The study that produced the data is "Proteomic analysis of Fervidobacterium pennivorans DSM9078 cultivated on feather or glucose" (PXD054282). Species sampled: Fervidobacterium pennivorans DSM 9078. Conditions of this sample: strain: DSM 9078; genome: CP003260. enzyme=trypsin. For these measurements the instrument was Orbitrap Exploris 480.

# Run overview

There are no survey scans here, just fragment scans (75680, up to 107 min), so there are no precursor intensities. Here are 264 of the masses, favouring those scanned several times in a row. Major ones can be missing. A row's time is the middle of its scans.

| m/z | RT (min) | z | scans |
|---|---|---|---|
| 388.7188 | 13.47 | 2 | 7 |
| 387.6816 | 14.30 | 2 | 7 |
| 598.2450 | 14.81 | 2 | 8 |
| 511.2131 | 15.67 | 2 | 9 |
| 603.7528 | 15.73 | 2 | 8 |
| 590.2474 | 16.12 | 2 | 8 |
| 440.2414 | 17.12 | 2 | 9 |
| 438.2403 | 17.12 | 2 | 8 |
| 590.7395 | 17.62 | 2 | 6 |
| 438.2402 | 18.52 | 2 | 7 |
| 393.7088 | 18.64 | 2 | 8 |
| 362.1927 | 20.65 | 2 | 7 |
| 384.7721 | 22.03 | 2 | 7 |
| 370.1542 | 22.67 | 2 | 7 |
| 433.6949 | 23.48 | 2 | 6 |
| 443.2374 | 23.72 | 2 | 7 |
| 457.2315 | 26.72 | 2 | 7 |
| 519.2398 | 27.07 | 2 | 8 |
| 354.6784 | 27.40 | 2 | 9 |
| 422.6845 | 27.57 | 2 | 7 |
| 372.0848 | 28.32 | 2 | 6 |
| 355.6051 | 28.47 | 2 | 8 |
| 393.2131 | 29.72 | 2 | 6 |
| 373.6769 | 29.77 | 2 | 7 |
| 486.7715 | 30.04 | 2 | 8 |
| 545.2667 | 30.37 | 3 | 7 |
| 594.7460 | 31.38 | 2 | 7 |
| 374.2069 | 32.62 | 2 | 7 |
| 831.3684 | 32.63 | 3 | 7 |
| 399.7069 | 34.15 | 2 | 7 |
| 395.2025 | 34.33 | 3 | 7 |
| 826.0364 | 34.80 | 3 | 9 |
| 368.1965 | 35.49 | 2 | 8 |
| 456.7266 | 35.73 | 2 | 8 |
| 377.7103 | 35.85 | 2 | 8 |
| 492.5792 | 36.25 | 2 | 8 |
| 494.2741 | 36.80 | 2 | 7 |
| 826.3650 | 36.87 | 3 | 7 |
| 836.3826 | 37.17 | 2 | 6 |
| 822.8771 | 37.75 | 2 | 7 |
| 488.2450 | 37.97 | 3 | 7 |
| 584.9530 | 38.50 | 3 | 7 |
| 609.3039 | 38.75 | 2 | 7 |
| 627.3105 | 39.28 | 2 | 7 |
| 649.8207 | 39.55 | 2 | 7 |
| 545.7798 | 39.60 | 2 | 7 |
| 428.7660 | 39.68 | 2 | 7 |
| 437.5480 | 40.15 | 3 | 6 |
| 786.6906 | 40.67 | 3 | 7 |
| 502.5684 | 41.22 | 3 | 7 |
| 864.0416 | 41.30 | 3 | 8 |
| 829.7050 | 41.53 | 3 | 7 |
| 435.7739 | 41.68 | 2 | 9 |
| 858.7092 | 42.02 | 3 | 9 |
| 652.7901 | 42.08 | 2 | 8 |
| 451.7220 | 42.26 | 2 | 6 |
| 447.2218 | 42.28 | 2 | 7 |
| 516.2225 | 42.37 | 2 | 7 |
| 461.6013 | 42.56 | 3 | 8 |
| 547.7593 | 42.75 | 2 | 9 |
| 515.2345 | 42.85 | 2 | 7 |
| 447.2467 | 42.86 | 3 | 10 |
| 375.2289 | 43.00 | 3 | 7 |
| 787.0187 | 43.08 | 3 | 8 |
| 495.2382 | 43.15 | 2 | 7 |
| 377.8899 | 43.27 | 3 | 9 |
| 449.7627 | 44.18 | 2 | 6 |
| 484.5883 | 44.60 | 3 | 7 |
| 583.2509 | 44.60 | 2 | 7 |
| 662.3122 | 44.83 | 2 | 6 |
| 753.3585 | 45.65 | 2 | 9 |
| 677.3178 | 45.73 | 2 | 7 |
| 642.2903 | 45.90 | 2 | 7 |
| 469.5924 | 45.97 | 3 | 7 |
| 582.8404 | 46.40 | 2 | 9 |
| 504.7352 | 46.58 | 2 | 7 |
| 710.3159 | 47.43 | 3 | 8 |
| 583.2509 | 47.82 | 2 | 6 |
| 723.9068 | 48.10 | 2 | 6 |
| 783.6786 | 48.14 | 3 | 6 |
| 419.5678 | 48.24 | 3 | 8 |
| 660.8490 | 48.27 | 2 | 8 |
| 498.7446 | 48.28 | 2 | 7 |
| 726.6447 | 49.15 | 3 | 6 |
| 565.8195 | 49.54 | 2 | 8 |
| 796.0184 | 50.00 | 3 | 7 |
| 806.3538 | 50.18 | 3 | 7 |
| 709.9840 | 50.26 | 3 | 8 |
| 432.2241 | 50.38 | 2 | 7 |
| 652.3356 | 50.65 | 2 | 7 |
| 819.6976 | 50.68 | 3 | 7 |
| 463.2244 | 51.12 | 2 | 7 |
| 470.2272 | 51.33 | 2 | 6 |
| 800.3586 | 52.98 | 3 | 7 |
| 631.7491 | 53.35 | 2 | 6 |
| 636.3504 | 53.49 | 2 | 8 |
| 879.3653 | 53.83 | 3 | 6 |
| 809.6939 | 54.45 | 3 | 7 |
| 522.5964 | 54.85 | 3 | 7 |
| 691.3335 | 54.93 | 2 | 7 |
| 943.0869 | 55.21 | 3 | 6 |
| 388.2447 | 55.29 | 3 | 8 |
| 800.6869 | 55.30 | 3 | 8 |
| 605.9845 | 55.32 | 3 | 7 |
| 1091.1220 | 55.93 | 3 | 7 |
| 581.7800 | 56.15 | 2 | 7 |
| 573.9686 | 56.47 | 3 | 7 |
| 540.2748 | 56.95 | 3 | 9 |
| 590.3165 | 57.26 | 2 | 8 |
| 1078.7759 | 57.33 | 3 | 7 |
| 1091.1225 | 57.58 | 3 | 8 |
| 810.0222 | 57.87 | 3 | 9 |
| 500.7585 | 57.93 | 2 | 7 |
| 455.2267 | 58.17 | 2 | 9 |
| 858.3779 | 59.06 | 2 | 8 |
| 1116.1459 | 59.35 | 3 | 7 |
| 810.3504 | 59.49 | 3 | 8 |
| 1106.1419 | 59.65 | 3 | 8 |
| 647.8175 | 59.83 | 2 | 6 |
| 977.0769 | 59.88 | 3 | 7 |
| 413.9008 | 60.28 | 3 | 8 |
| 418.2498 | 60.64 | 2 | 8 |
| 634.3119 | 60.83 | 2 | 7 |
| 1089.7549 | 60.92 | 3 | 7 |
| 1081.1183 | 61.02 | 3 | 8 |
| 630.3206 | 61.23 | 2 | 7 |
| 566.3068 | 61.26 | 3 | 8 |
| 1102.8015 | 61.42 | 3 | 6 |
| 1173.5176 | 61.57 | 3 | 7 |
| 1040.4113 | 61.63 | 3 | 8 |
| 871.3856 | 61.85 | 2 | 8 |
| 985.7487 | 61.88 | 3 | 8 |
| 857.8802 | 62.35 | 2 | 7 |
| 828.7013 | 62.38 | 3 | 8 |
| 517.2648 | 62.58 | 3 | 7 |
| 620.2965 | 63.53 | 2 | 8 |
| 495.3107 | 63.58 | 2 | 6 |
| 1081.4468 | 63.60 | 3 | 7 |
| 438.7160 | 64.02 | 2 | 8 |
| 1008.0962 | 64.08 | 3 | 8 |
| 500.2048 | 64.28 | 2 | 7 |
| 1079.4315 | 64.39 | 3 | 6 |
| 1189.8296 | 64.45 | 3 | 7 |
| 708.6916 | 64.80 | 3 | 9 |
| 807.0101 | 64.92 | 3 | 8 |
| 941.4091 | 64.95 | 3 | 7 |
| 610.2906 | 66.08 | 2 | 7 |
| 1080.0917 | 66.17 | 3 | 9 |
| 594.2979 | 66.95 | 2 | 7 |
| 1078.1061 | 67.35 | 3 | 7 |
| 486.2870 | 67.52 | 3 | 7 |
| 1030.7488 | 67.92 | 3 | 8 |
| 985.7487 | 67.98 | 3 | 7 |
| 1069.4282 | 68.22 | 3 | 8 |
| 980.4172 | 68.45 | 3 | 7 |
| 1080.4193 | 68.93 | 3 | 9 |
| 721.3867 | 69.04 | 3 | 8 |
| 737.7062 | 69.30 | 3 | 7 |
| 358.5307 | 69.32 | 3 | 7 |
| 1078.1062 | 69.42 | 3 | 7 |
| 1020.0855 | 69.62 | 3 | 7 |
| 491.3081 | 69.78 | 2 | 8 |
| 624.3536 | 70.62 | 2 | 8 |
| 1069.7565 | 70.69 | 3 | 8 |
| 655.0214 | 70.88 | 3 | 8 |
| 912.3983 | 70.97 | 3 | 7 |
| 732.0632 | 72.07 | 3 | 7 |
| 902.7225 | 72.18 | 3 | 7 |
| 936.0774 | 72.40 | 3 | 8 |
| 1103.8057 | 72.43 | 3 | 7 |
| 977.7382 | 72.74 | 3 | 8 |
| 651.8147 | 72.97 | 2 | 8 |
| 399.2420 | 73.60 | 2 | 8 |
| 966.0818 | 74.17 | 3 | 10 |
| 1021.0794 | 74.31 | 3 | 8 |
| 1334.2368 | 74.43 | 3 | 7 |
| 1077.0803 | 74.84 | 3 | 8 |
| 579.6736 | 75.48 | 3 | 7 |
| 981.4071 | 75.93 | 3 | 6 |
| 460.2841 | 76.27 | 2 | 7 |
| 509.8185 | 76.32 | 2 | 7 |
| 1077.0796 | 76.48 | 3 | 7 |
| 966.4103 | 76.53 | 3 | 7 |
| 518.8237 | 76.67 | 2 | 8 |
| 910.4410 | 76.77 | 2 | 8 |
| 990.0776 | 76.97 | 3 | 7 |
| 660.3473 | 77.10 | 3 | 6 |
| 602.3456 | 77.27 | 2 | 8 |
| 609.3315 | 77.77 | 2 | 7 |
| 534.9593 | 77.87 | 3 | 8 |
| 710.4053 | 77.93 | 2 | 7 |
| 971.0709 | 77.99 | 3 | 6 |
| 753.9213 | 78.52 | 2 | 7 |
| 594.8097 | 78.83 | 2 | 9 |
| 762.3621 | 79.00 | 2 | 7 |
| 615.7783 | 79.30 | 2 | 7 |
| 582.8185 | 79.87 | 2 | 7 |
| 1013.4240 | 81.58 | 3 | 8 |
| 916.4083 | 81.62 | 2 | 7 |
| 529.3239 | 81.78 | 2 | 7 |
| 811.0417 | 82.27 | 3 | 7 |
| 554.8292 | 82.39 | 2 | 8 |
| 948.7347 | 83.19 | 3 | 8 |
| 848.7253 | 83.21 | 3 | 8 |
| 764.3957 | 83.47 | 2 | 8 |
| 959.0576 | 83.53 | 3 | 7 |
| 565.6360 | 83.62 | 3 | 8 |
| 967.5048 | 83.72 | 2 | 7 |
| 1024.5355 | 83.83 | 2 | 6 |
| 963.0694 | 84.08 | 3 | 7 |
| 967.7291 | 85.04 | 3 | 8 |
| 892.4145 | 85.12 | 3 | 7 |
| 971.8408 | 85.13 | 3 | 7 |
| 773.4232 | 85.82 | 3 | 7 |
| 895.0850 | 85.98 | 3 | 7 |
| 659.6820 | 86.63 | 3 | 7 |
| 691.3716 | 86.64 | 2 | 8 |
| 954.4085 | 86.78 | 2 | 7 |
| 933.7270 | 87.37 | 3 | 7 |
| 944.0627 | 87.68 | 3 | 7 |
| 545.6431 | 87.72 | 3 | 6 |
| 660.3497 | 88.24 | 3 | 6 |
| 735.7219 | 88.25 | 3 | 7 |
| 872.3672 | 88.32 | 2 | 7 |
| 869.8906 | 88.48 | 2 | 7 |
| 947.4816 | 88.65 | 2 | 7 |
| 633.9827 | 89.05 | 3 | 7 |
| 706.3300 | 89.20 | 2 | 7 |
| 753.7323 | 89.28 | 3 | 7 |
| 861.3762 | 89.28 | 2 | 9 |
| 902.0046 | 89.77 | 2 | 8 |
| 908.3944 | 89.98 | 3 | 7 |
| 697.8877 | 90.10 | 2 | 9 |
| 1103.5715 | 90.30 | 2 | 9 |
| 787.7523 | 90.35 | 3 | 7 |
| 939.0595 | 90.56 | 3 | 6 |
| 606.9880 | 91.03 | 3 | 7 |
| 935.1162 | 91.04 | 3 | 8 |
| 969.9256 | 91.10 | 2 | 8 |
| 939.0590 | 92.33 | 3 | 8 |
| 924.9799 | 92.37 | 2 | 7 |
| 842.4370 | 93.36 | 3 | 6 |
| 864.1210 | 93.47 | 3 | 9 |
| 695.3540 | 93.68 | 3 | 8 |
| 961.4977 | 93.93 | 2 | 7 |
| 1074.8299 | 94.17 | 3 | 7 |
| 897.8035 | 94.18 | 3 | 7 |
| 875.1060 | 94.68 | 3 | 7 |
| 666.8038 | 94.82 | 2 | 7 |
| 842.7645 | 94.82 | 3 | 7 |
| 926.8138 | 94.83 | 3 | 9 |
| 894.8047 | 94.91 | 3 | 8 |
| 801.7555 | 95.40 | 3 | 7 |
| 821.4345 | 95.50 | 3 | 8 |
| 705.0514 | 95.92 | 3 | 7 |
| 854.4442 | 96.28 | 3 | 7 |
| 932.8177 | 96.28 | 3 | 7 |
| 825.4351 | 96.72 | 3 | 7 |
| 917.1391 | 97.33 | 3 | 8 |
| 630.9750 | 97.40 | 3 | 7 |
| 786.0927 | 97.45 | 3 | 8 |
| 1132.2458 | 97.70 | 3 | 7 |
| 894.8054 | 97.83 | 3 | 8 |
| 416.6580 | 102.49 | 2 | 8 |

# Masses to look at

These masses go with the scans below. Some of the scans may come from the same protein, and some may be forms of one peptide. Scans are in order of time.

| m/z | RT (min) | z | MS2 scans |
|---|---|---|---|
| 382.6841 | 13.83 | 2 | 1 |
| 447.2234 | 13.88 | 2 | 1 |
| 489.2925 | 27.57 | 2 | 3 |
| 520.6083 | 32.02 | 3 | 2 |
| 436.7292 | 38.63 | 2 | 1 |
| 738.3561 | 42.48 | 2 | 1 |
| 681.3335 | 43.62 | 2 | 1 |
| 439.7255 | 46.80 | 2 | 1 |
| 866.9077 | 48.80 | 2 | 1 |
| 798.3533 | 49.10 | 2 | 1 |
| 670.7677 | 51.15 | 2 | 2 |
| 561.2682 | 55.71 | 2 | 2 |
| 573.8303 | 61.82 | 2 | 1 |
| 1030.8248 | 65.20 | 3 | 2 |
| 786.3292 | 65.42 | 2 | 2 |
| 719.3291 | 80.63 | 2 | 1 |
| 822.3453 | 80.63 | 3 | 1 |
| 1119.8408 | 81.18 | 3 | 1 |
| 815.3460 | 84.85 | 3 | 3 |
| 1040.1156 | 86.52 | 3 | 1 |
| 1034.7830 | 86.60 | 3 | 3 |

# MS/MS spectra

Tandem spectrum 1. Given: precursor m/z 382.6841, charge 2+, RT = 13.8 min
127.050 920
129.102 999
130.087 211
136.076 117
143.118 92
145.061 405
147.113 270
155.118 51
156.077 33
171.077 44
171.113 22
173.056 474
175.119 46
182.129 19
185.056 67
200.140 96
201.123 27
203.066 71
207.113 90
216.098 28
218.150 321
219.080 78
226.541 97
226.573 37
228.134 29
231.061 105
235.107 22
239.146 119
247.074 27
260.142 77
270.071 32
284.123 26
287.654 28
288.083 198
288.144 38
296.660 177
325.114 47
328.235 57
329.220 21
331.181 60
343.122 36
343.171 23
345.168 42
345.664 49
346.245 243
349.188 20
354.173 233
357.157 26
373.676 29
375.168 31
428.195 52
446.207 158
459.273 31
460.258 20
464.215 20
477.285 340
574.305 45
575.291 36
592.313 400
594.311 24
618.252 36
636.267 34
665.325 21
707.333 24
Hits:
  GDDMKAK (confidence 99%)
From: Ferredoxin (Ferpe_0002, H9U9H2)
Ions assigned: y1-H2O 129.102 | y1-NH3 130.087 | a2 145.061 | y1 147.113 | b2 173.056 | y2-H2O 200.140 | y2-NH3 201.123 | int. DD-CO 203.066 | y2 218.150 | int. DM-CO 219.080 | int. DD 231.061 | y4^2+ 239.146 | int. DM 247.074 | int. MK 260.142 | b3-H2O 270.071 | y5-H2O^2+ 287.654 | b3 288.083 | y5-NH3^2+ 288.144 | y5^2+ 296.660 | y3-H2O 328.235 | y3-NH3 329.220 | int. MKA 331.181 | y6-H2O^2+ 345.168 | y6-NH3^2+ 345.664 | y3 346.245 | y6^2+ 354.173 | p-H2O^2+ 373.676 | int. DMK 375.168 | int. DMKA 446.207 | y4-H2O 459.273 | y4-NH3 460.258 | y4 477.285 | y5-H2O 574.305 | y5-NH3 575.291 | y5 592.313 | b6 618.252 | y6 707.333

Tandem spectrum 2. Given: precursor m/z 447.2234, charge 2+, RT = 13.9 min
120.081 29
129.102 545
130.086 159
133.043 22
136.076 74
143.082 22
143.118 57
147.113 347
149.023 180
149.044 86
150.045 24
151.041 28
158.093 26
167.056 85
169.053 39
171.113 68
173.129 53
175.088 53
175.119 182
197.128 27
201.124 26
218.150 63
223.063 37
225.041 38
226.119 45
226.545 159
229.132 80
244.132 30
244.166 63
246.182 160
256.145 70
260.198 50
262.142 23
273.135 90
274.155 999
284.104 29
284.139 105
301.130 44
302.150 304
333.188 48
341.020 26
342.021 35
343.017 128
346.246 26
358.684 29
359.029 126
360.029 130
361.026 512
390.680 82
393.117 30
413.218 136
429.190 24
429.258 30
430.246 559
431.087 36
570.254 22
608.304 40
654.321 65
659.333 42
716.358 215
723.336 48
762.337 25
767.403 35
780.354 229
Against scan 1, this peptide measures about 129.08 Da heavier. Recurring here: scan 1's y1, y2 and y3.
Hits:
  LGDDM[Oxidation]KAK (confidence 99%)
From: Ferredoxin (Ferpe_0002, H9U9H2)
Ions assigned: y1-H2O 129.102 | y1-NH3 130.086 | a2 143.118 | y1 147.113 | b2 171.113 | y2-NH3 201.124 | y2 218.150 | y3 346.246 | y7-CH4SO^2+ 358.684 | y7^2+ 390.680 | y5 608.304 | y6-CH4SO 659.333 | y7-CH4SO 716.358 | y6 723.336 | y7-H2O 762.337 | y7 780.354

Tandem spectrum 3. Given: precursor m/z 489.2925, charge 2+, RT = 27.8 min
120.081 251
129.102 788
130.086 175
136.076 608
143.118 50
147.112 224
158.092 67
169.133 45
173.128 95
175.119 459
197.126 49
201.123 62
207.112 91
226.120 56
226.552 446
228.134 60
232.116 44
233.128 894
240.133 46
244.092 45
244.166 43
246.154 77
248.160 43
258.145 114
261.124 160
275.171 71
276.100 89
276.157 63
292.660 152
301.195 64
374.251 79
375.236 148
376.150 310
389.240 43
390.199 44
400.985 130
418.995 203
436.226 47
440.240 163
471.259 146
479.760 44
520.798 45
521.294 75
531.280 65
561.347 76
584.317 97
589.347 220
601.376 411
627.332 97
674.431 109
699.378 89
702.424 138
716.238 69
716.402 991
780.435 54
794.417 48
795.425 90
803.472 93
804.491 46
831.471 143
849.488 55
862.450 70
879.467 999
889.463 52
Hits: unassigned

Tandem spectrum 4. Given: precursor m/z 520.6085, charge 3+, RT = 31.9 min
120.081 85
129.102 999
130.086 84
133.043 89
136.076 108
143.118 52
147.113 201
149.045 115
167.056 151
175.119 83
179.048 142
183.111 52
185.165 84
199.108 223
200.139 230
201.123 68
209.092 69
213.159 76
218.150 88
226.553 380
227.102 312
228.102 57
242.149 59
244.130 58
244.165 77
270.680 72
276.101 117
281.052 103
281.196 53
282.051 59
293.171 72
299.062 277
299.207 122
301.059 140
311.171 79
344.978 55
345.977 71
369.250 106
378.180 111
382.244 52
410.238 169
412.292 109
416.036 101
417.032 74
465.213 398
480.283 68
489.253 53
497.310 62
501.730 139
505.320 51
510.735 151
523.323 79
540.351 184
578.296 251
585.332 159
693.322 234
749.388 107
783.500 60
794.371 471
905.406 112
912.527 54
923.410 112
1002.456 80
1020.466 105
Hits:
  AKVLQPETDLSC[Carbamidomethyl]AK (confidence 99%)
From: Ferredoxin (Ferpe_0002, H9U9H2)
Ions assigned: y1-H2O 129.102 | y1-NH3 130.086 | imm(C(cam)) 133.043 | y1 147.113 | b2-NH3 183.111 | b2 200.139 | y2-NH3 201.123 | y2 218.150 | b5^2+ 270.680 | b3-H2O 281.196 | b3 299.207 | y3 378.180 | b4 412.292 | y4 465.213 | y9-H2O^2+ 501.730 | y9^2+ 510.735 | b5-NH3 523.323 | b5 540.351 | y5 578.296 | y6 693.322 | y7 794.371 | y8-H2O 905.406 | y8 923.410 | y9-H2O 1002.456 | y9 1020.466

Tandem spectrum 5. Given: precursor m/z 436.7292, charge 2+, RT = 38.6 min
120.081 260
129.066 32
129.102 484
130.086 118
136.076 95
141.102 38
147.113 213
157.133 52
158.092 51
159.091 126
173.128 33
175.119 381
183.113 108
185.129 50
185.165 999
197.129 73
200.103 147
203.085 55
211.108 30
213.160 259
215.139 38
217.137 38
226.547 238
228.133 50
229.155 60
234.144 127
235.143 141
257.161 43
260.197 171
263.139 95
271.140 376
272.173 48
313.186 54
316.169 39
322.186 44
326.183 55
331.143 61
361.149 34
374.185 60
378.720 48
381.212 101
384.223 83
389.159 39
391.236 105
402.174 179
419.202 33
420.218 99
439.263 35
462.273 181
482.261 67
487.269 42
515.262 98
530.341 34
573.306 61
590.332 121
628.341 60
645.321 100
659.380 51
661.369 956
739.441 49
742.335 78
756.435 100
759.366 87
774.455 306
Hits:
  LNYTFSK (confidence 99%)
From: 3-beta hydroxysteroid dehydrogenase/isomerase family protein (Ferpe_1802, H9UEB2)
Ions assigned: imm(F) 120.081 | y1-H2O 129.102 | y1-NH3 130.086 | imm(Y) 136.076 | y1 147.113 | b2-NH3 211.108 | b2 228.133 | y2 234.144 | y3 381.212 | y4 482.261 | y5 645.321 | y6-NH3 742.335 | y6 759.366

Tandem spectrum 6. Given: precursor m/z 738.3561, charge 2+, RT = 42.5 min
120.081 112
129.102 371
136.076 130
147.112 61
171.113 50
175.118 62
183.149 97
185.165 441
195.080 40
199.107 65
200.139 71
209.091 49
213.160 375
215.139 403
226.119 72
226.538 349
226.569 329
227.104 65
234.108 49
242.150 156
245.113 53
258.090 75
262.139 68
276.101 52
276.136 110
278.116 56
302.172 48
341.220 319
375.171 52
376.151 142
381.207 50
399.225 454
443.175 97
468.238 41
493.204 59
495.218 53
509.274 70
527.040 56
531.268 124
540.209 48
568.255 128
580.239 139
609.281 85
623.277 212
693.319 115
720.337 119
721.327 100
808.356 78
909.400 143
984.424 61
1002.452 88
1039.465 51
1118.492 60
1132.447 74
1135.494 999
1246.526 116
Hits:
  VLQPETDLSC[Carbamidomethyl]AKD (confidence 99%)
From: Ferredoxin (Ferpe_0002, H9U9H2)
Ions assigned: a2 185.165 | int. PE-CO 199.107 | int. AK 200.139 | int. PE-H2O 209.091 | b2 213.160 | int. QP 226.119 | int. PE 227.104 | int. LQ 242.150 | y2-NH3 245.113 | y2 262.139 | b3 341.220 | int. PETD 443.175 | y4 493.204 | y10^2+ 568.255 | y5 580.239 | y11-H2O^2+ 623.277 | y6 693.319 | y7 808.356 | y8 909.400 | y10 1135.494 | y11-NH3 1246.526

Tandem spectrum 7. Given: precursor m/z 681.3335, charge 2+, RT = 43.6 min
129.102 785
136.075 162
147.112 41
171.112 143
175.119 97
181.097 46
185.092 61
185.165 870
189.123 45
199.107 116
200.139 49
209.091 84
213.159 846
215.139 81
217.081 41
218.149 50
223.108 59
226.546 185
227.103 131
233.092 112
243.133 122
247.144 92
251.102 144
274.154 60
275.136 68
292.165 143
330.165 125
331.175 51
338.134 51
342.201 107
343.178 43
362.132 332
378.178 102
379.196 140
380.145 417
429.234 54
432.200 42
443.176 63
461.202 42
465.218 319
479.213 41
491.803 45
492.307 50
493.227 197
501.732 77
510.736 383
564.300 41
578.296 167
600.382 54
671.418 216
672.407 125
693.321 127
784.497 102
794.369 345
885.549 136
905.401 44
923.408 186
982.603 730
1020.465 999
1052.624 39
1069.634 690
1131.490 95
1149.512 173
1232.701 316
Compared with scan 4, the neutral mass is about 198.15 Da lighter. The peaks in common include scan 4's y2, y3, y5, y6, y7, y8, y9 and y9^2+. Moved by the same mass: scan 4's b5 to 342.201 (b3 here).
Hits:
  VLQ[Deamidated]PETDLSC[Carbamidomethyl]AK (confidence 99%)
From: Ferredoxin (Ferpe_0002, H9U9H2)
Ions assigned: y1-H2O 129.102 | y1 147.112 | a2 185.165 | int. Q[Deamidated]P-CO 199.107 | y2-H2O 200.139 | b2 213.159 | int. LQ[Deamidated]-CO 215.139 | int. TD 217.081 | y2 218.149 | int. Q[Deamidated]P 227.103 | int. LQ[Deamidated] 243.133 | int. TDL 330.165 | b3 342.201 | y3 378.178 | int. PETD 443.176 | y9-H2O^2+ 501.732 | y9^2+ 510.736 | y5 578.296 | y6 693.321 | y7 794.369 | y8-H2O 905.401 | y8 923.408 | y9 1020.465 | y10-H2O 1131.490 | y10 1149.512

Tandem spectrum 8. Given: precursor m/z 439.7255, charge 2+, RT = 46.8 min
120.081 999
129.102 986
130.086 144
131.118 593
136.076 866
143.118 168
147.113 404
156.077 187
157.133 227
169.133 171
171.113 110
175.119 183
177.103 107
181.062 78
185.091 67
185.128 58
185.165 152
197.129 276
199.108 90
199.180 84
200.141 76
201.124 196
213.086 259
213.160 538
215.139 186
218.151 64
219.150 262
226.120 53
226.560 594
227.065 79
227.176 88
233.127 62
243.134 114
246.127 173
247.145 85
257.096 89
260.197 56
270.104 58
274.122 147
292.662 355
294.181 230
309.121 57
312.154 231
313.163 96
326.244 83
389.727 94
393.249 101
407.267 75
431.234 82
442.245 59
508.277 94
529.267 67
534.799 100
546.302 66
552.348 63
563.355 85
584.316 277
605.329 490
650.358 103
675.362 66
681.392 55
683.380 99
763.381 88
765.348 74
Hits:
  LC[Carbamidomethyl]PDVFK (confidence 99%)
From: Ferredoxin (Ferpe_0002, H9U9H2)
Ions assigned: imm(F) 120.081 | y1-H2O 129.102 | y1-NH3 130.086 | y1 147.113 | a2 246.127 | b2 274.122 | y2 294.181 | int. PDV 312.154 | y3 393.249 | y4 508.277 | y5 605.329

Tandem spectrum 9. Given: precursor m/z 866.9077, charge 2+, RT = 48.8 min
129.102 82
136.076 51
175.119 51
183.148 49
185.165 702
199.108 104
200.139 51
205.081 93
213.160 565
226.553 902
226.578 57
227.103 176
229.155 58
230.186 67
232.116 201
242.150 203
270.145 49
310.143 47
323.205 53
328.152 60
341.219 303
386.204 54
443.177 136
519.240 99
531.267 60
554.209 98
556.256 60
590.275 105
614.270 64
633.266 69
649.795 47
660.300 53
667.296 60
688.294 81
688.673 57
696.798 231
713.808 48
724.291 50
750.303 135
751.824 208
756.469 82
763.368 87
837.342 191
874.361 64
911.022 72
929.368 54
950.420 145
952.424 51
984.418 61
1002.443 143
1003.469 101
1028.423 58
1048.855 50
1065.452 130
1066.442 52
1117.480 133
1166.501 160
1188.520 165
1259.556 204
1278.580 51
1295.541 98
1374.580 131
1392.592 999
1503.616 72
Against scan 6, the neutral mass is about 257.10 Da heavier. Recurring here: scan 6's b2 and b3. Shifted by that mass: scan 6's y2 to 519.240 (y5 here), y4 to 750.303 (y7 here), y5 to 837.342 (y8 here), y6 to 950.420 (y9 here), y7 to 1065.452 (y10 here).
Hits:
  VLQPETDLSC[Carbamidomethyl]AKDAAD (confidence 99%)
From: Ferredoxin (Ferpe_0002, H9U9H2)
Ions assigned: a2 185.165 | int. PE-CO 199.108 | int. AK 200.139 | y2 205.081 | b2 213.160 | int. PE 227.103 | int. LQ 242.150 | b3-H2O 323.205 | int. PET 328.152 | b3 341.219 | int. AKDA 386.204 | int. PETD 443.177 | y5 519.240 | y6 590.275 | y13-NH3^2+ 688.294 | y13^2+ 696.798 | y7 750.303 | y14-H2O^2+ 751.824 | y8 837.342 | y9 950.420 | y10 1065.452 | y11 1166.501 | y12 1295.541 | y13-H2O 1374.580 | y13 1392.592 | y14-NH3 1503.616

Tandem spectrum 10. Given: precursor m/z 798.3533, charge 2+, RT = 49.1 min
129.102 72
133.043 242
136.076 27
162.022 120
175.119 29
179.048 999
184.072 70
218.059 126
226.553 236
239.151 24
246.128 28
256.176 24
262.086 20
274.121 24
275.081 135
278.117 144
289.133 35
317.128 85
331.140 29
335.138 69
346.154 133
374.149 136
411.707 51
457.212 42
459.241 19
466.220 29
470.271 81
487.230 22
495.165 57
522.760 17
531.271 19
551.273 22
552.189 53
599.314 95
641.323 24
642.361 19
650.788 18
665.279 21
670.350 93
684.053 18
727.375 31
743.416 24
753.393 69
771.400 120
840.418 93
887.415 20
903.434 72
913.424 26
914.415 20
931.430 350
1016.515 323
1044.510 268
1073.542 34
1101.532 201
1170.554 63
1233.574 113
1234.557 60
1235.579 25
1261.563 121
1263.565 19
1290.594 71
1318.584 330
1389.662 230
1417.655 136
Hits:
  VRVDEATC[Carbamidomethyl]IGC[Carbamidomethyl]GVC[Carbamidomethyl] (confidence 99%)
From: Ferredoxin (Ferpe_0002, H9U9H2)
Ions assigned: imm(C(cam)) 133.043 | y1 179.048 | int. GC[Carbamidomethyl] 218.059 | b2-NH3 239.151 | int. C[Carbamidomethyl]I-CO 246.128 | b2 256.176 | int. TC[Carbamidomethyl] 262.086 | int. C[Carbamidomethyl]I 274.121 | int. GC[Carbamidomethyl]G 275.081 | y2 278.117 | y3-H2O 317.128 | int. C[Carbamidomethyl]IG 331.140 | y3 335.138 | int. GC[Carbamidomethyl]GV 374.149 | b8-H2O^2+ 457.212 | b8^2+ 466.220 | b4 470.271 | y4 495.165 | b9^2+ 522.760 | b10^2+ 551.273 | y5 552.189 | b5 599.314 | b12-H2O^2+ 650.788 | y6 665.279 | b6 670.350 | b7-H2O 753.393 | b7 771.400 | a8 903.434 | b8-H2O 913.424 | b8 931.430 | a9 1016.515 | b9 1044.510 | a10 1073.542 | b10 1101.532 | a11 1233.574 | b11 1261.563 | a12 1290.594 | b12 1318.584 | a13 1389.662 | b13 1417.655

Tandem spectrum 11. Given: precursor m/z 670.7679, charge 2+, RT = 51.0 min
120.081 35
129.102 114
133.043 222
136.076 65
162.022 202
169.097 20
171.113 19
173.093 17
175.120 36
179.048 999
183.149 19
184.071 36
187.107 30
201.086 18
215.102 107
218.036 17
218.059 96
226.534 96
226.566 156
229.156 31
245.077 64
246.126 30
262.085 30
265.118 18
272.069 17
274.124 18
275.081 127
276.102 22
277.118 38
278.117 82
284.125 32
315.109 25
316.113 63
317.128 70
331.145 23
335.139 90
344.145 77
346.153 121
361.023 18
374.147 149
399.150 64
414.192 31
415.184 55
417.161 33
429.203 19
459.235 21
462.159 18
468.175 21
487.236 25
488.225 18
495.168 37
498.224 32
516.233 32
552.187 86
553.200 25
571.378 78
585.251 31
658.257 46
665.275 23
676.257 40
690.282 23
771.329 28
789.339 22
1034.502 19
Compared with scan 10, this peptide measures about 255.17 Da lighter. The peaks in common include that scan's y1, y2, y3, y4, y5 and y6. Moved by the same mass: scan 10's b4 to 215.102 (b2 here), b5 to 344.145 (b3 here), b6 to 415.184 (b4 here), b7 to 516.233 (b5 here), b8 to 676.257 (b6 here).
Hits:
  VDEATC[Carbamidomethyl]IGC[Carbamidomethyl]GVC[Carbamidomethyl] (confidence 99%)
From: Ferredoxin (Ferpe_0002, H9U9H2)
Ions assigned: imm(C(cam)) 133.043 | int. IG 171.113 | int. AT 173.093 | y1 179.048 | a2 187.107 | int. EA 201.086 | b2 215.102 | int. GC[Carbamidomethyl] 218.059 | int. DE 245.077 | int. C[Carbamidomethyl]I-CO 246.126 | int. TC[Carbamidomethyl] 262.085 | int. C[Carbamidomethyl]I 274.124 | int. GC[Carbamidomethyl]G 275.081 | y2 278.117 | int. DEA 316.113 | y3-H2O 317.128 | int. C[Carbamidomethyl]IG 331.145 | y3 335.139 | b3 344.145 | int. GC[Carbamidomethyl]GV 374.147 | b4 415.184 | int. DEAT 417.161 | y4 495.168 | b5-H2O 498.224 | b5 516.233 | y5 552.187 | b6-H2O 658.257 | y6 665.275 | b6 676.257 | b7-H2O 771.329 | b7 789.339

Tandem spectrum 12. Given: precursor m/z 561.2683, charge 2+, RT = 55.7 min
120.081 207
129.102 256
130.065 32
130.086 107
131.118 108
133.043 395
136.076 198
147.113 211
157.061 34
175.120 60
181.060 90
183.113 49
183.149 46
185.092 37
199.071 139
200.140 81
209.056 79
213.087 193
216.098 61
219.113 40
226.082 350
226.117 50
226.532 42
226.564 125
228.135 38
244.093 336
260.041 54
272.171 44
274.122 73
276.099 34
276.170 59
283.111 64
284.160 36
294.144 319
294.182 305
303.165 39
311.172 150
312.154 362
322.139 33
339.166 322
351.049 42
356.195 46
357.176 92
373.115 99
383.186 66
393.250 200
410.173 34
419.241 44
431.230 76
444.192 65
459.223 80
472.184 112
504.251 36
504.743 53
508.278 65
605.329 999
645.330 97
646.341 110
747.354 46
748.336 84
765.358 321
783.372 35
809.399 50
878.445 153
Compared with scan 8, this peptide measures about 243.09 Da heavier. Recurring here: that scan's y1, y2, y3, y4 and y5.
Hits:
  ENLC[Carbamidomethyl]PDVFK (confidence 99%)
From: Ferredoxin (Ferpe_0002, H9U9H2)
Ions assigned: imm(F) 120.081 | y1-H2O 129.102 | y1-NH3 130.086 | imm(C(cam)) 133.043 | y1 147.113 | int. PD-CO 185.092 | int. NL-CO 200.140 | int. PD 213.087 | a2 216.098 | b2-H2O 226.082 | int. NL 228.135 | b2 244.093 | int. LC[Carbamidomethyl] 274.122 | y2-H2O 276.170 | y2 294.182 | y5^2+ 303.165 | int. PDV 312.154 | b3-H2O 339.166 | b3 357.176 | int. C[Carbamidomethyl]PD 373.115 | y6^2+ 383.186 | y3 393.250 | int. PDVF 459.223 | int. C[Carbamidomethyl]PDV 472.184 | y4 508.278 | y5 605.329 | y6-H2O 747.354 | y6-NH3 748.336 | y6 765.358 | y7 878.445

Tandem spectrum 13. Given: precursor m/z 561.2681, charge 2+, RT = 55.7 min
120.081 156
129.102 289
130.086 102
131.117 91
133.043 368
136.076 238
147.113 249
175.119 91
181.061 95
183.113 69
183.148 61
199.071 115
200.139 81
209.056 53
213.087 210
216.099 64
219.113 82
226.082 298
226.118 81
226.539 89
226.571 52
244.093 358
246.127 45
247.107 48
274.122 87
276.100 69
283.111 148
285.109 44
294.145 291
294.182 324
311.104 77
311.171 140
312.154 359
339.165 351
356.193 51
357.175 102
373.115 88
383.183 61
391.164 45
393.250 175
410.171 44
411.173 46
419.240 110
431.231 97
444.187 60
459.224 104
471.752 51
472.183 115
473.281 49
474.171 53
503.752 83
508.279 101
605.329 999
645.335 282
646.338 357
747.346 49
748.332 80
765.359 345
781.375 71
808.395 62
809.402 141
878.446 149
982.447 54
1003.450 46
The same precursor as scan 12 and at about the same time. Recurring here: that scan's y1, y2, y3, y4, y5, y6, y6^2+ and y7.
Hits:
  ENLC[Carbamidomethyl]PDVFK (confidence 99%)
From: Ferredoxin (Ferpe_0002, H9U9H2)
Ions assigned: imm(F) 120.081 | y1-H2O 129.102 | y1-NH3 130.086 | imm(C(cam)) 133.043 | y1 147.113 | int. PD 213.087 | a2 216.099 | b2-H2O 226.082 | b2 244.093 | y4-NH3^2+ 246.127 | int. LC[Carbamidomethyl] 274.122 | y2 294.182 | int. PDV 312.154 | b3-H2O 339.165 | b3 357.175 | int. C[Carbamidomethyl]PD 373.115 | y6^2+ 383.183 | y3 393.250 | int. PDVF 459.224 | int. C[Carbamidomethyl]PDV 472.183 | y4 508.279 | y5 605.329 | y6-H2O 747.346 | y6-NH3 748.332 | y6 765.359 | y7 878.446

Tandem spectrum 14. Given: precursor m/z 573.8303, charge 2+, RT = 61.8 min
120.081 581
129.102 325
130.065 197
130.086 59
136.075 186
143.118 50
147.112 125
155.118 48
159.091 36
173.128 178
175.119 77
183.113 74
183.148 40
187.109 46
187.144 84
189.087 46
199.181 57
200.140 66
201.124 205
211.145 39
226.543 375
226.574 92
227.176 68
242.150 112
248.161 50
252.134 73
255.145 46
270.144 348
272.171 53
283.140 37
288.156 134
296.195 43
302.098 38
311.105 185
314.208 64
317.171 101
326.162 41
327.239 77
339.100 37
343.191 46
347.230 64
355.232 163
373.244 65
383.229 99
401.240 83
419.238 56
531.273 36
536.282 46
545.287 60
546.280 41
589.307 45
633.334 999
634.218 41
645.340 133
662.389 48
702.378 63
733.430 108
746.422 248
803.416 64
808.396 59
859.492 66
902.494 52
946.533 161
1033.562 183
Hits:
  ISSIIPYTPR (confidence 99%)
From: 3-beta hydroxysteroid dehydrogenase/isomerase family protein (Ferpe_1802, H9UEB2)
Ions assigned: imm(Y) 136.075 | a2 173.128 | y1 175.119 | b2-H2O 183.113 | int. IP-CO 183.148 | int. II-CO 199.181 | b2 201.124 | int. IP 211.145 | int. II 227.176 | y2-NH3 255.145 | b3-H2O 270.144 | y2 272.171 | b3 288.156 | int. SII-H2O 296.195 | int. SII 314.208 | y5^2+ 317.171 | a4 373.244 | b4-H2O 383.229 | b4 401.240 | y4 536.282 | y5 633.334 | y6 746.422 | y8 946.533 | y9 1033.562

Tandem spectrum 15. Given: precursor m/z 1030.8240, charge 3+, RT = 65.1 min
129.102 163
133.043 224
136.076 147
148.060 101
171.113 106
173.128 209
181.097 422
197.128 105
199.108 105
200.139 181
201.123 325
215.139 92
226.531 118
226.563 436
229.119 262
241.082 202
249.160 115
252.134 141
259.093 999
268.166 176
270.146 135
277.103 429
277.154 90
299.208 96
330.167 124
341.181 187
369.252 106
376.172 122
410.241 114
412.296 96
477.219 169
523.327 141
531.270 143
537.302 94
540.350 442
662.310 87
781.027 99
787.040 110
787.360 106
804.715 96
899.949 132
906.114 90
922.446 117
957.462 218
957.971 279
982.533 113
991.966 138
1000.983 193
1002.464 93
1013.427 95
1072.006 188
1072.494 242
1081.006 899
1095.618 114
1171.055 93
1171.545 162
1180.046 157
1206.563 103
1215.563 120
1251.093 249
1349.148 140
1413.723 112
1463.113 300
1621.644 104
Against scan 4, the neutral mass is about 1530.65 Da heavier. Shared peaks include scan 4's b2, b3, b4 and b5.
Hits:
  AKVLQPETDLSC[Carbamidomethyl]AKDAADSC[Carbamidomethyl]PTAAITVEE (confidence 99%)
From: Ferredoxin (Ferpe_0002, H9U9H2)
Ions assigned: imm(C(cam)) 133.043 | y1 148.060 | int. PT-CO 171.113 | int. LS-CO 173.128 | int. PT-H2O 181.097 | int. IT-H2O 197.128 | int. PT 199.108 | b2 200.139 | int. LS 201.123 | int. IT 215.139 | int. DL 229.119 | int. PTA-H2O 252.134 | y2-H2O 259.093 | int. PTA 270.146 | y2 277.103 | b3 299.208 | int. TDL 330.167 | int. PTAA 341.181 | y3 376.172 | b4 412.296 | y4 477.219 | b5-NH3 523.327 | b5 540.350 | b17^2+ 899.949 | b18^2+ 957.462 | b18^2+ 13C 957.971 | b9 982.533 | b19-H2O^2+ 991.966 | b19^2+ 1000.983 | b20-H2O^2+ 1072.006 | y10-H2O 1072.494 | b20^2+ 1081.006 | b10 1095.618 | b22-H2O^2+ 1171.055 | b22-NH3^2+ 1171.545 | b22^2+ 1180.046 | b23-H2O^2+ 1206.563 | b23^2+ 1215.563 | b24^2+ 1251.093 | b26-H2O^2+ 1349.148 | b13 1413.723

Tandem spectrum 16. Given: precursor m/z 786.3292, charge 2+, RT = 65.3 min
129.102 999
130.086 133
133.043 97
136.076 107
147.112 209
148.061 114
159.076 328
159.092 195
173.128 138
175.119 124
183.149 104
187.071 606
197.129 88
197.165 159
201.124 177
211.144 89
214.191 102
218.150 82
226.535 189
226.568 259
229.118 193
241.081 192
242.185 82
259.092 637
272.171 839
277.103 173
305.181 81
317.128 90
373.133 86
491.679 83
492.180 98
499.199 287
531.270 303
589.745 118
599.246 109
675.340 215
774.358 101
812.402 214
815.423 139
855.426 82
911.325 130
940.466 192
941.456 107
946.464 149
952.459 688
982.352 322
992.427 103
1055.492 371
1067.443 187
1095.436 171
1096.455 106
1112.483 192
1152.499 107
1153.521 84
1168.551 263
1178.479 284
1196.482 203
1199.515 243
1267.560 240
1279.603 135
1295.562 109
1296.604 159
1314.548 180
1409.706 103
Hits: unassigned

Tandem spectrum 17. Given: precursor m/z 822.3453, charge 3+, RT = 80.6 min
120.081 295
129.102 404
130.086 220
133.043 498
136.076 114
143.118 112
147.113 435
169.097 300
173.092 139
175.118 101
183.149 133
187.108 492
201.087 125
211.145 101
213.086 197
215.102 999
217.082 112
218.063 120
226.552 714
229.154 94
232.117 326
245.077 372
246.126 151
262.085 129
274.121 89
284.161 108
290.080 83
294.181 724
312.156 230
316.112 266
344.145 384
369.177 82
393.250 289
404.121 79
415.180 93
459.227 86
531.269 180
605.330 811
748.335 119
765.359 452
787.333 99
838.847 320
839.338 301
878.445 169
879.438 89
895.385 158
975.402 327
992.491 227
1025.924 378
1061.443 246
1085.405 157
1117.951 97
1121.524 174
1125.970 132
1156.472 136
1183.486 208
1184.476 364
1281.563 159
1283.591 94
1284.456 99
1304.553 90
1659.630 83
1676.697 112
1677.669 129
Hits: unassigned

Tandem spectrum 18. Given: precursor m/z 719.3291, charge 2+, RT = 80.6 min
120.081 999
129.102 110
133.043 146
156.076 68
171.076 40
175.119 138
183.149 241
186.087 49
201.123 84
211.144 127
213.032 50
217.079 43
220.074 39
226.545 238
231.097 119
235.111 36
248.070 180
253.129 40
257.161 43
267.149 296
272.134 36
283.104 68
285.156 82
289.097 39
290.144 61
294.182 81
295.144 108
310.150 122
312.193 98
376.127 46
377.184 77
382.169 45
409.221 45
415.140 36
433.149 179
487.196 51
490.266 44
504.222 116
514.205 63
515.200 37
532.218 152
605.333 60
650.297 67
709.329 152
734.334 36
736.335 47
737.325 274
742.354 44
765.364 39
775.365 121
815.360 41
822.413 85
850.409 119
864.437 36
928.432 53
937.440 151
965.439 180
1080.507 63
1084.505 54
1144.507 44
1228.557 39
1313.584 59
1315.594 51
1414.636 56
Hits:
  GVC[Carbamidomethyl]ENLC[Carbamidomethyl]PDVFK (confidence 45%)
  none of these (confidence 55%)
From: Ferredoxin (Ferpe_0002, H9U9H2), if the peptide is right
Ions assigned: imm(F) 120.081 | a2 129.102 | imm(C(cam)) 133.043 | y2 294.182 | y4-H2O 490.266 | y5 605.333 | y6 765.364

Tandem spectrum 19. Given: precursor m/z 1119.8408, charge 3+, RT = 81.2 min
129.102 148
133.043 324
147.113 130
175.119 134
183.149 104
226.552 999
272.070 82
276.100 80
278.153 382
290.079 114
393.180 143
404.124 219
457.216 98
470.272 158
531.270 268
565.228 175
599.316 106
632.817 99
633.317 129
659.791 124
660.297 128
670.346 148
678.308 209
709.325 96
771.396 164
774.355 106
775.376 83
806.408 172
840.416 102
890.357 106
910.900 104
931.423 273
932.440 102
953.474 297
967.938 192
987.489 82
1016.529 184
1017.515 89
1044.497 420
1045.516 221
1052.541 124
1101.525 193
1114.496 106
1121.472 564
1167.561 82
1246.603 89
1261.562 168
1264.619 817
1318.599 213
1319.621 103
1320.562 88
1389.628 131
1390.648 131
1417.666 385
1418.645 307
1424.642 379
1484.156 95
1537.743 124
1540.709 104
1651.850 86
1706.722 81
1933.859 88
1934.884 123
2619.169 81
Compared with scan 10, the neutral mass is about 1761.81 Da heavier. Shared peaks include scan 10's b6, b7, b8, b9, b10, b11, b12 and b13.
Hits:
  VRVDEATC[Carbamidomethyl]IGC[Carbamidomethyl]GVC[Carbamidomethyl]ENLC[Carbamidomethyl]PDVFKLGDDMK (confidence 99%)
From: Ferredoxin (Ferpe_0002, H9U9H2)
Ions assigned: y1-H2O 129.102 | imm(C(cam)) 133.043 | y1 147.113 | int. C[Carbamidomethyl]E-H2O 272.070 | y2 278.153 | int. C[Carbamidomethyl]E 290.079 | y3 393.180 | int. C[Carbamidomethyl]EN 404.124 | b8-H2O^2+ 457.216 | b4 470.272 | y5 565.228 | b5 599.316 | y11^2+ 632.817 | y11^2+ 13C 633.317 | b12^2+ 659.791 | y6-H2O 660.297 | b6 670.346 | y6 678.308 | b13^2+ 709.325 | b7 771.396 | y7 806.408 | b16^2+ 910.900 | b8 931.423 | y8 953.474 | b9 1044.497 | y9 1052.541 | b10 1101.525 | y10 1167.561 | y11-H2O 1246.603 | b11 1261.562 | y11 1264.619 | b12 1318.599 | b13 1417.666 | y12 1424.642 | y13 1537.743 | b27^2+ 1540.709 | b15 1706.722 | b17 1933.859

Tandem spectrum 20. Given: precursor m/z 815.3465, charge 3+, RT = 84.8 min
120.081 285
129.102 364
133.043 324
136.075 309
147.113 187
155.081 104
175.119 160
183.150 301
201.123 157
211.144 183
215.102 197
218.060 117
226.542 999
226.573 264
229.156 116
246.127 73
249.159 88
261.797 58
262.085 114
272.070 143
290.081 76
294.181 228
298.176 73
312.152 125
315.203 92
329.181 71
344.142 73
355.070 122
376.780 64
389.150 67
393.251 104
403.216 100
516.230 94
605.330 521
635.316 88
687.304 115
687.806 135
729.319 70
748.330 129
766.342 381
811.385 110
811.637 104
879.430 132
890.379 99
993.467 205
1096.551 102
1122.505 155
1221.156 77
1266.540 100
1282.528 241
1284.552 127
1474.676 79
Hits:
  VDEATC[Carbamidomethyl]IGC[Carbamidomethyl]GVC[Carbamidomethyl]EN[Deamidated]LC[Carbamidomethyl]PDVFK (confidence 45%)
  none of these (confidence 55%)
From: Ferredoxin (Ferpe_0002, H9U9H2), if the peptide is right
Ions assigned: imm(F) 120.081 | y1-H2O 129.102 | imm(C(cam)) 133.043 | y1 147.113 | b2 215.102 | y4-NH3^2+ 246.127 | y2 294.181 | int. PDV 312.152 | b3 344.142 | int. VC[Carbamidomethyl]E 389.150 | y3 393.251 | b5 516.230 | y5 605.330 | y6-NH3 748.330 | y8 993.467 | y9 1122.505 | y10 1282.528

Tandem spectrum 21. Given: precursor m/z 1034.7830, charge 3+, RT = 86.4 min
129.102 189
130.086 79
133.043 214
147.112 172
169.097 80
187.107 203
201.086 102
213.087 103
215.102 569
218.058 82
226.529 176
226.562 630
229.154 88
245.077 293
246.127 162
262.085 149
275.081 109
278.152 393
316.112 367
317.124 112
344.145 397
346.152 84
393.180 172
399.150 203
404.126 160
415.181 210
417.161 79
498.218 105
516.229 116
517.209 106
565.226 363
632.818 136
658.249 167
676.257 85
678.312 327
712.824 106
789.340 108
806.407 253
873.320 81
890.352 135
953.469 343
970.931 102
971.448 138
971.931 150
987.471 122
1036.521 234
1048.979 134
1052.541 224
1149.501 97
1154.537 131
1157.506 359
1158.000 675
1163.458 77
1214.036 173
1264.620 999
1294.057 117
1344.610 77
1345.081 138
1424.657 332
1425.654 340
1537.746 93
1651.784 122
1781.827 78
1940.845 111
Relative to scan 19, the neutral mass is about 255.17 Da lighter. Recurring here: scan 19's y6, y7, y8, y9, y11, y11^2+, y12 and y13. Shifted by that mass: scan 19's b4 to 215.102 (b2 here), b5 to 344.145 (b3 here), b6 to 415.181 (b4 here), b7 to 516.229 (b5 here), b8 to 676.257 (b6 here).
Hits:
  VDEATC[Carbamidomethyl]IGC[Carbamidomethyl]GVC[Carbamidomethyl]ENLC[Carbamidomethyl]PDVFKLGDDMK (confidence 99%)
From: Ferredoxin (Ferpe_0002, H9U9H2)
Ions assigned: y1-H2O 129.102 | y1-NH3 130.086 | imm(C(cam)) 133.043 | y1 147.112 | a2 187.107 | int. EA 201.086 | int. PD 213.087 | b2 215.102 | int. GC[Carbamidomethyl] 218.058 | int. DE 245.077 | int. TC[Carbamidomethyl] 262.085 | int. GC[Carbamidomethyl]G 275.081 | y2 278.152 | int. DEA 316.112 | int. C[Carbamidomethyl]GV 317.124 | b3 344.145 | y3 393.180 | int. C[Carbamidomethyl]EN 404.126 | b4 415.181 | int. DEAT 417.161 | b5-H2O 498.218 | b5 516.229 | int. C[Carbamidomethyl]ENL 517.209 | y5 565.226 | y11^2+ 632.818 | b6-H2O 658.249 | b6 676.257 | y6 678.312 | y12^2+ 712.824 | b7 789.340 | y7 806.407 | y8 953.469 | y16^2+ 970.931 | y18^2+ 1048.979 | y9 1052.541 | y20^2+ 1157.506 | y20^2+ 13C 1158.000 | y21^2+ 1214.036 | y11 1264.620 | y22^2+ 1294.057 | y12 1424.657 | y12 13C 1425.654 | y13 1537.746 | y14 1651.784 | y16 1940.845

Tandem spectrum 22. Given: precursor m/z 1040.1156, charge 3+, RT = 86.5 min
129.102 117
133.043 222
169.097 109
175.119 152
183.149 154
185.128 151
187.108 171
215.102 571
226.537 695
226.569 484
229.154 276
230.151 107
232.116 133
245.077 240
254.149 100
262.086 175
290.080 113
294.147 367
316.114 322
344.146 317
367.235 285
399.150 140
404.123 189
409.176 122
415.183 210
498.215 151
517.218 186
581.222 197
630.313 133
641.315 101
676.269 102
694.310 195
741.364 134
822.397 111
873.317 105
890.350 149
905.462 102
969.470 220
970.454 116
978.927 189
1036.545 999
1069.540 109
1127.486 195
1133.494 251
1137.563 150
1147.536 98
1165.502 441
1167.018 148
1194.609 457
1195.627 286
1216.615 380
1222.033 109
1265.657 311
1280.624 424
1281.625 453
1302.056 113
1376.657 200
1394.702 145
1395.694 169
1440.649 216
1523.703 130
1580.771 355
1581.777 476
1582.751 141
Compared with scan 21, this peptide measures about 16.00 Da heavier. The peaks in common include that scan's b2, b3, b4 and b6. Shifted by that mass: scan 21's y2 to 294.147, y3 to 409.176, y5 to 581.222, y6 to 694.310, y7 to 822.397.
Hits:
  VDEATC[Carbamidomethyl]IGC[Carbamidomethyl]GVC[Carbamidomethyl]ENLC[Carbamidomethyl]PDVFKLGDDM[Oxidation]K (confidence 99%)
From: Ferredoxin (Ferpe_0002, H9U9H2)
Ions assigned: y1-H2O 129.102 | imm(C(cam)) 133.043 | a2 187.108 | b2 215.102 | y2-CH4SO 230.151 | y2 294.147 | int. DEA 316.114 | b3 344.146 | int. C[Carbamidomethyl]EN 404.123 | y3 409.176 | b4 415.183 | b5-H2O 498.215 | y5 581.222 | y6-CH4SO 630.313 | b6 676.269 | y6 694.310 | y7 822.397 | y8 969.470 | y16^2+ 978.927 | y20-CH4SO^2+ 1133.494 | y20^2+ 1165.502 | y11-CH4SO 1216.615 | y21^2+ 1222.033 | y11 1280.624 | y11 13C 1281.625 | y22^2+ 1302.056 | y12-CH4SO 1376.657 | y12 1440.649
Looks chimeric with: IALSIGEEAGTPPLYVYER [z=2] - y1 175.119 | b2 185.128 | y8 1036.545 | y10 1194.609 | y11 1265.657 | y12 1394.702

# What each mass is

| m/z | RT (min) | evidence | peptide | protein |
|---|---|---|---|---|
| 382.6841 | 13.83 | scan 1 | GDDMKAK | Ferredoxin (H9U9H2) |
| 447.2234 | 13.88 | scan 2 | LGDDM[Oxidation]KAK | Ferredoxin (H9U9H2) |
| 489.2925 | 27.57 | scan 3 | unknown | - |
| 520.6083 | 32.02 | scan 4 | AKVLQPETDLSC[Carbamidomethyl]AK | Ferredoxin (H9U9H2) |
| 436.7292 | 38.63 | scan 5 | LNYTFSK | 3-beta hydroxysteroid dehydrogenase/isomerase family protein (H9UEB2) |
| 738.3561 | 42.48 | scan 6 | VLQPETDLSC[Carbamidomethyl]AKD | Ferredoxin (H9U9H2) |
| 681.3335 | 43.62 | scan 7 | VLQ[Deamidated]PETDLSC[Carbamidomethyl]AK | Ferredoxin (H9U9H2) |
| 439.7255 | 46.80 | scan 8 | LC[Carbamidomethyl]PDVFK | Ferredoxin (H9U9H2) |
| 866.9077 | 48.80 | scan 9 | VLQPETDLSC[Carbamidomethyl]AKDAAD | Ferredoxin (H9U9H2) |
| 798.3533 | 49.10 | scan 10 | VRVDEATC[Carbamidomethyl]IGC[Carbamidomethyl]GVC[Carbamidomethyl] | Ferredoxin (H9U9H2) |
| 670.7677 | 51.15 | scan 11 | VDEATC[Carbamidomethyl]IGC[Carbamidomethyl]GVC[Carbamidomethyl] | Ferredoxin (H9U9H2) |
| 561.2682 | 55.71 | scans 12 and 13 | ENLC[Carbamidomethyl]PDVFK | Ferredoxin (H9U9H2) |
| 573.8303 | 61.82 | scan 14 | ISSIIPYTPR | 3-beta hydroxysteroid dehydrogenase/isomerase family protein (H9UEB2) |
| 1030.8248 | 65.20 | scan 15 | AKVLQPETDLSC[Carbamidomethyl]AKDAADSC[Carbamidomethyl]PTAAITVEE | Ferredoxin (H9U9H2) |
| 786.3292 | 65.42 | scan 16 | unknown | - |
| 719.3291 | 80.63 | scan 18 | GVC[Carbamidomethyl]ENLC[Carbamidomethyl]PDVFK (only a guess) | Ferredoxin (H9U9H2), if the peptide is right |
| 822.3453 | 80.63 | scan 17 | unknown | - |
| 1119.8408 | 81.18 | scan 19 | VRVDEATC[Carbamidomethyl]IGC[Carbamidomethyl]GVC[Carbamidomethyl]ENLC[Carbamidomethyl]PDVFKLGDDMK | Ferredoxin (H9U9H2) |
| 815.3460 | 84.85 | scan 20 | VDEATC[Carbamidomethyl]IGC[Carbamidomethyl]GVC[Carbamidomethyl]EN[Deamidated]LC[Carbamidomethyl]PDVFK (only a guess) | Ferredoxin (H9U9H2), if the peptide is right |
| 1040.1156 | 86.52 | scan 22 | VDEATC[Carbamidomethyl]IGC[Carbamidomethyl]GVC[Carbamidomethyl]ENLC[Carbamidomethyl]PDVFKLGDDM[Oxidation]K | Ferredoxin (H9U9H2) |
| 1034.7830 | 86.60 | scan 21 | VDEATC[Carbamidomethyl]IGC[Carbamidomethyl]GVC[Carbamidomethyl]ENLC[Carbamidomethyl]PDVFKLGDDMK | Ferredoxin (H9U9H2) |

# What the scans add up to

- Scans 1, 2, 4, 6, 7, 8, 9, 10, 11, 12, 13, 15, 19, 21 and 22: 13 peptides of Ferredoxin (Ferpe_0002, H9U9H2). These scans cover residues 3-60 of its 60 residues. Scans 18 and 20 may belong here too.
- Scans 5 and 14: 2 peptides of 3-beta hydroxysteroid dehydrogenase/isomerase family protein (Ferpe_1802, H9UEB2). These scans cover residues 288-294 and 297-306 of its 333 residues.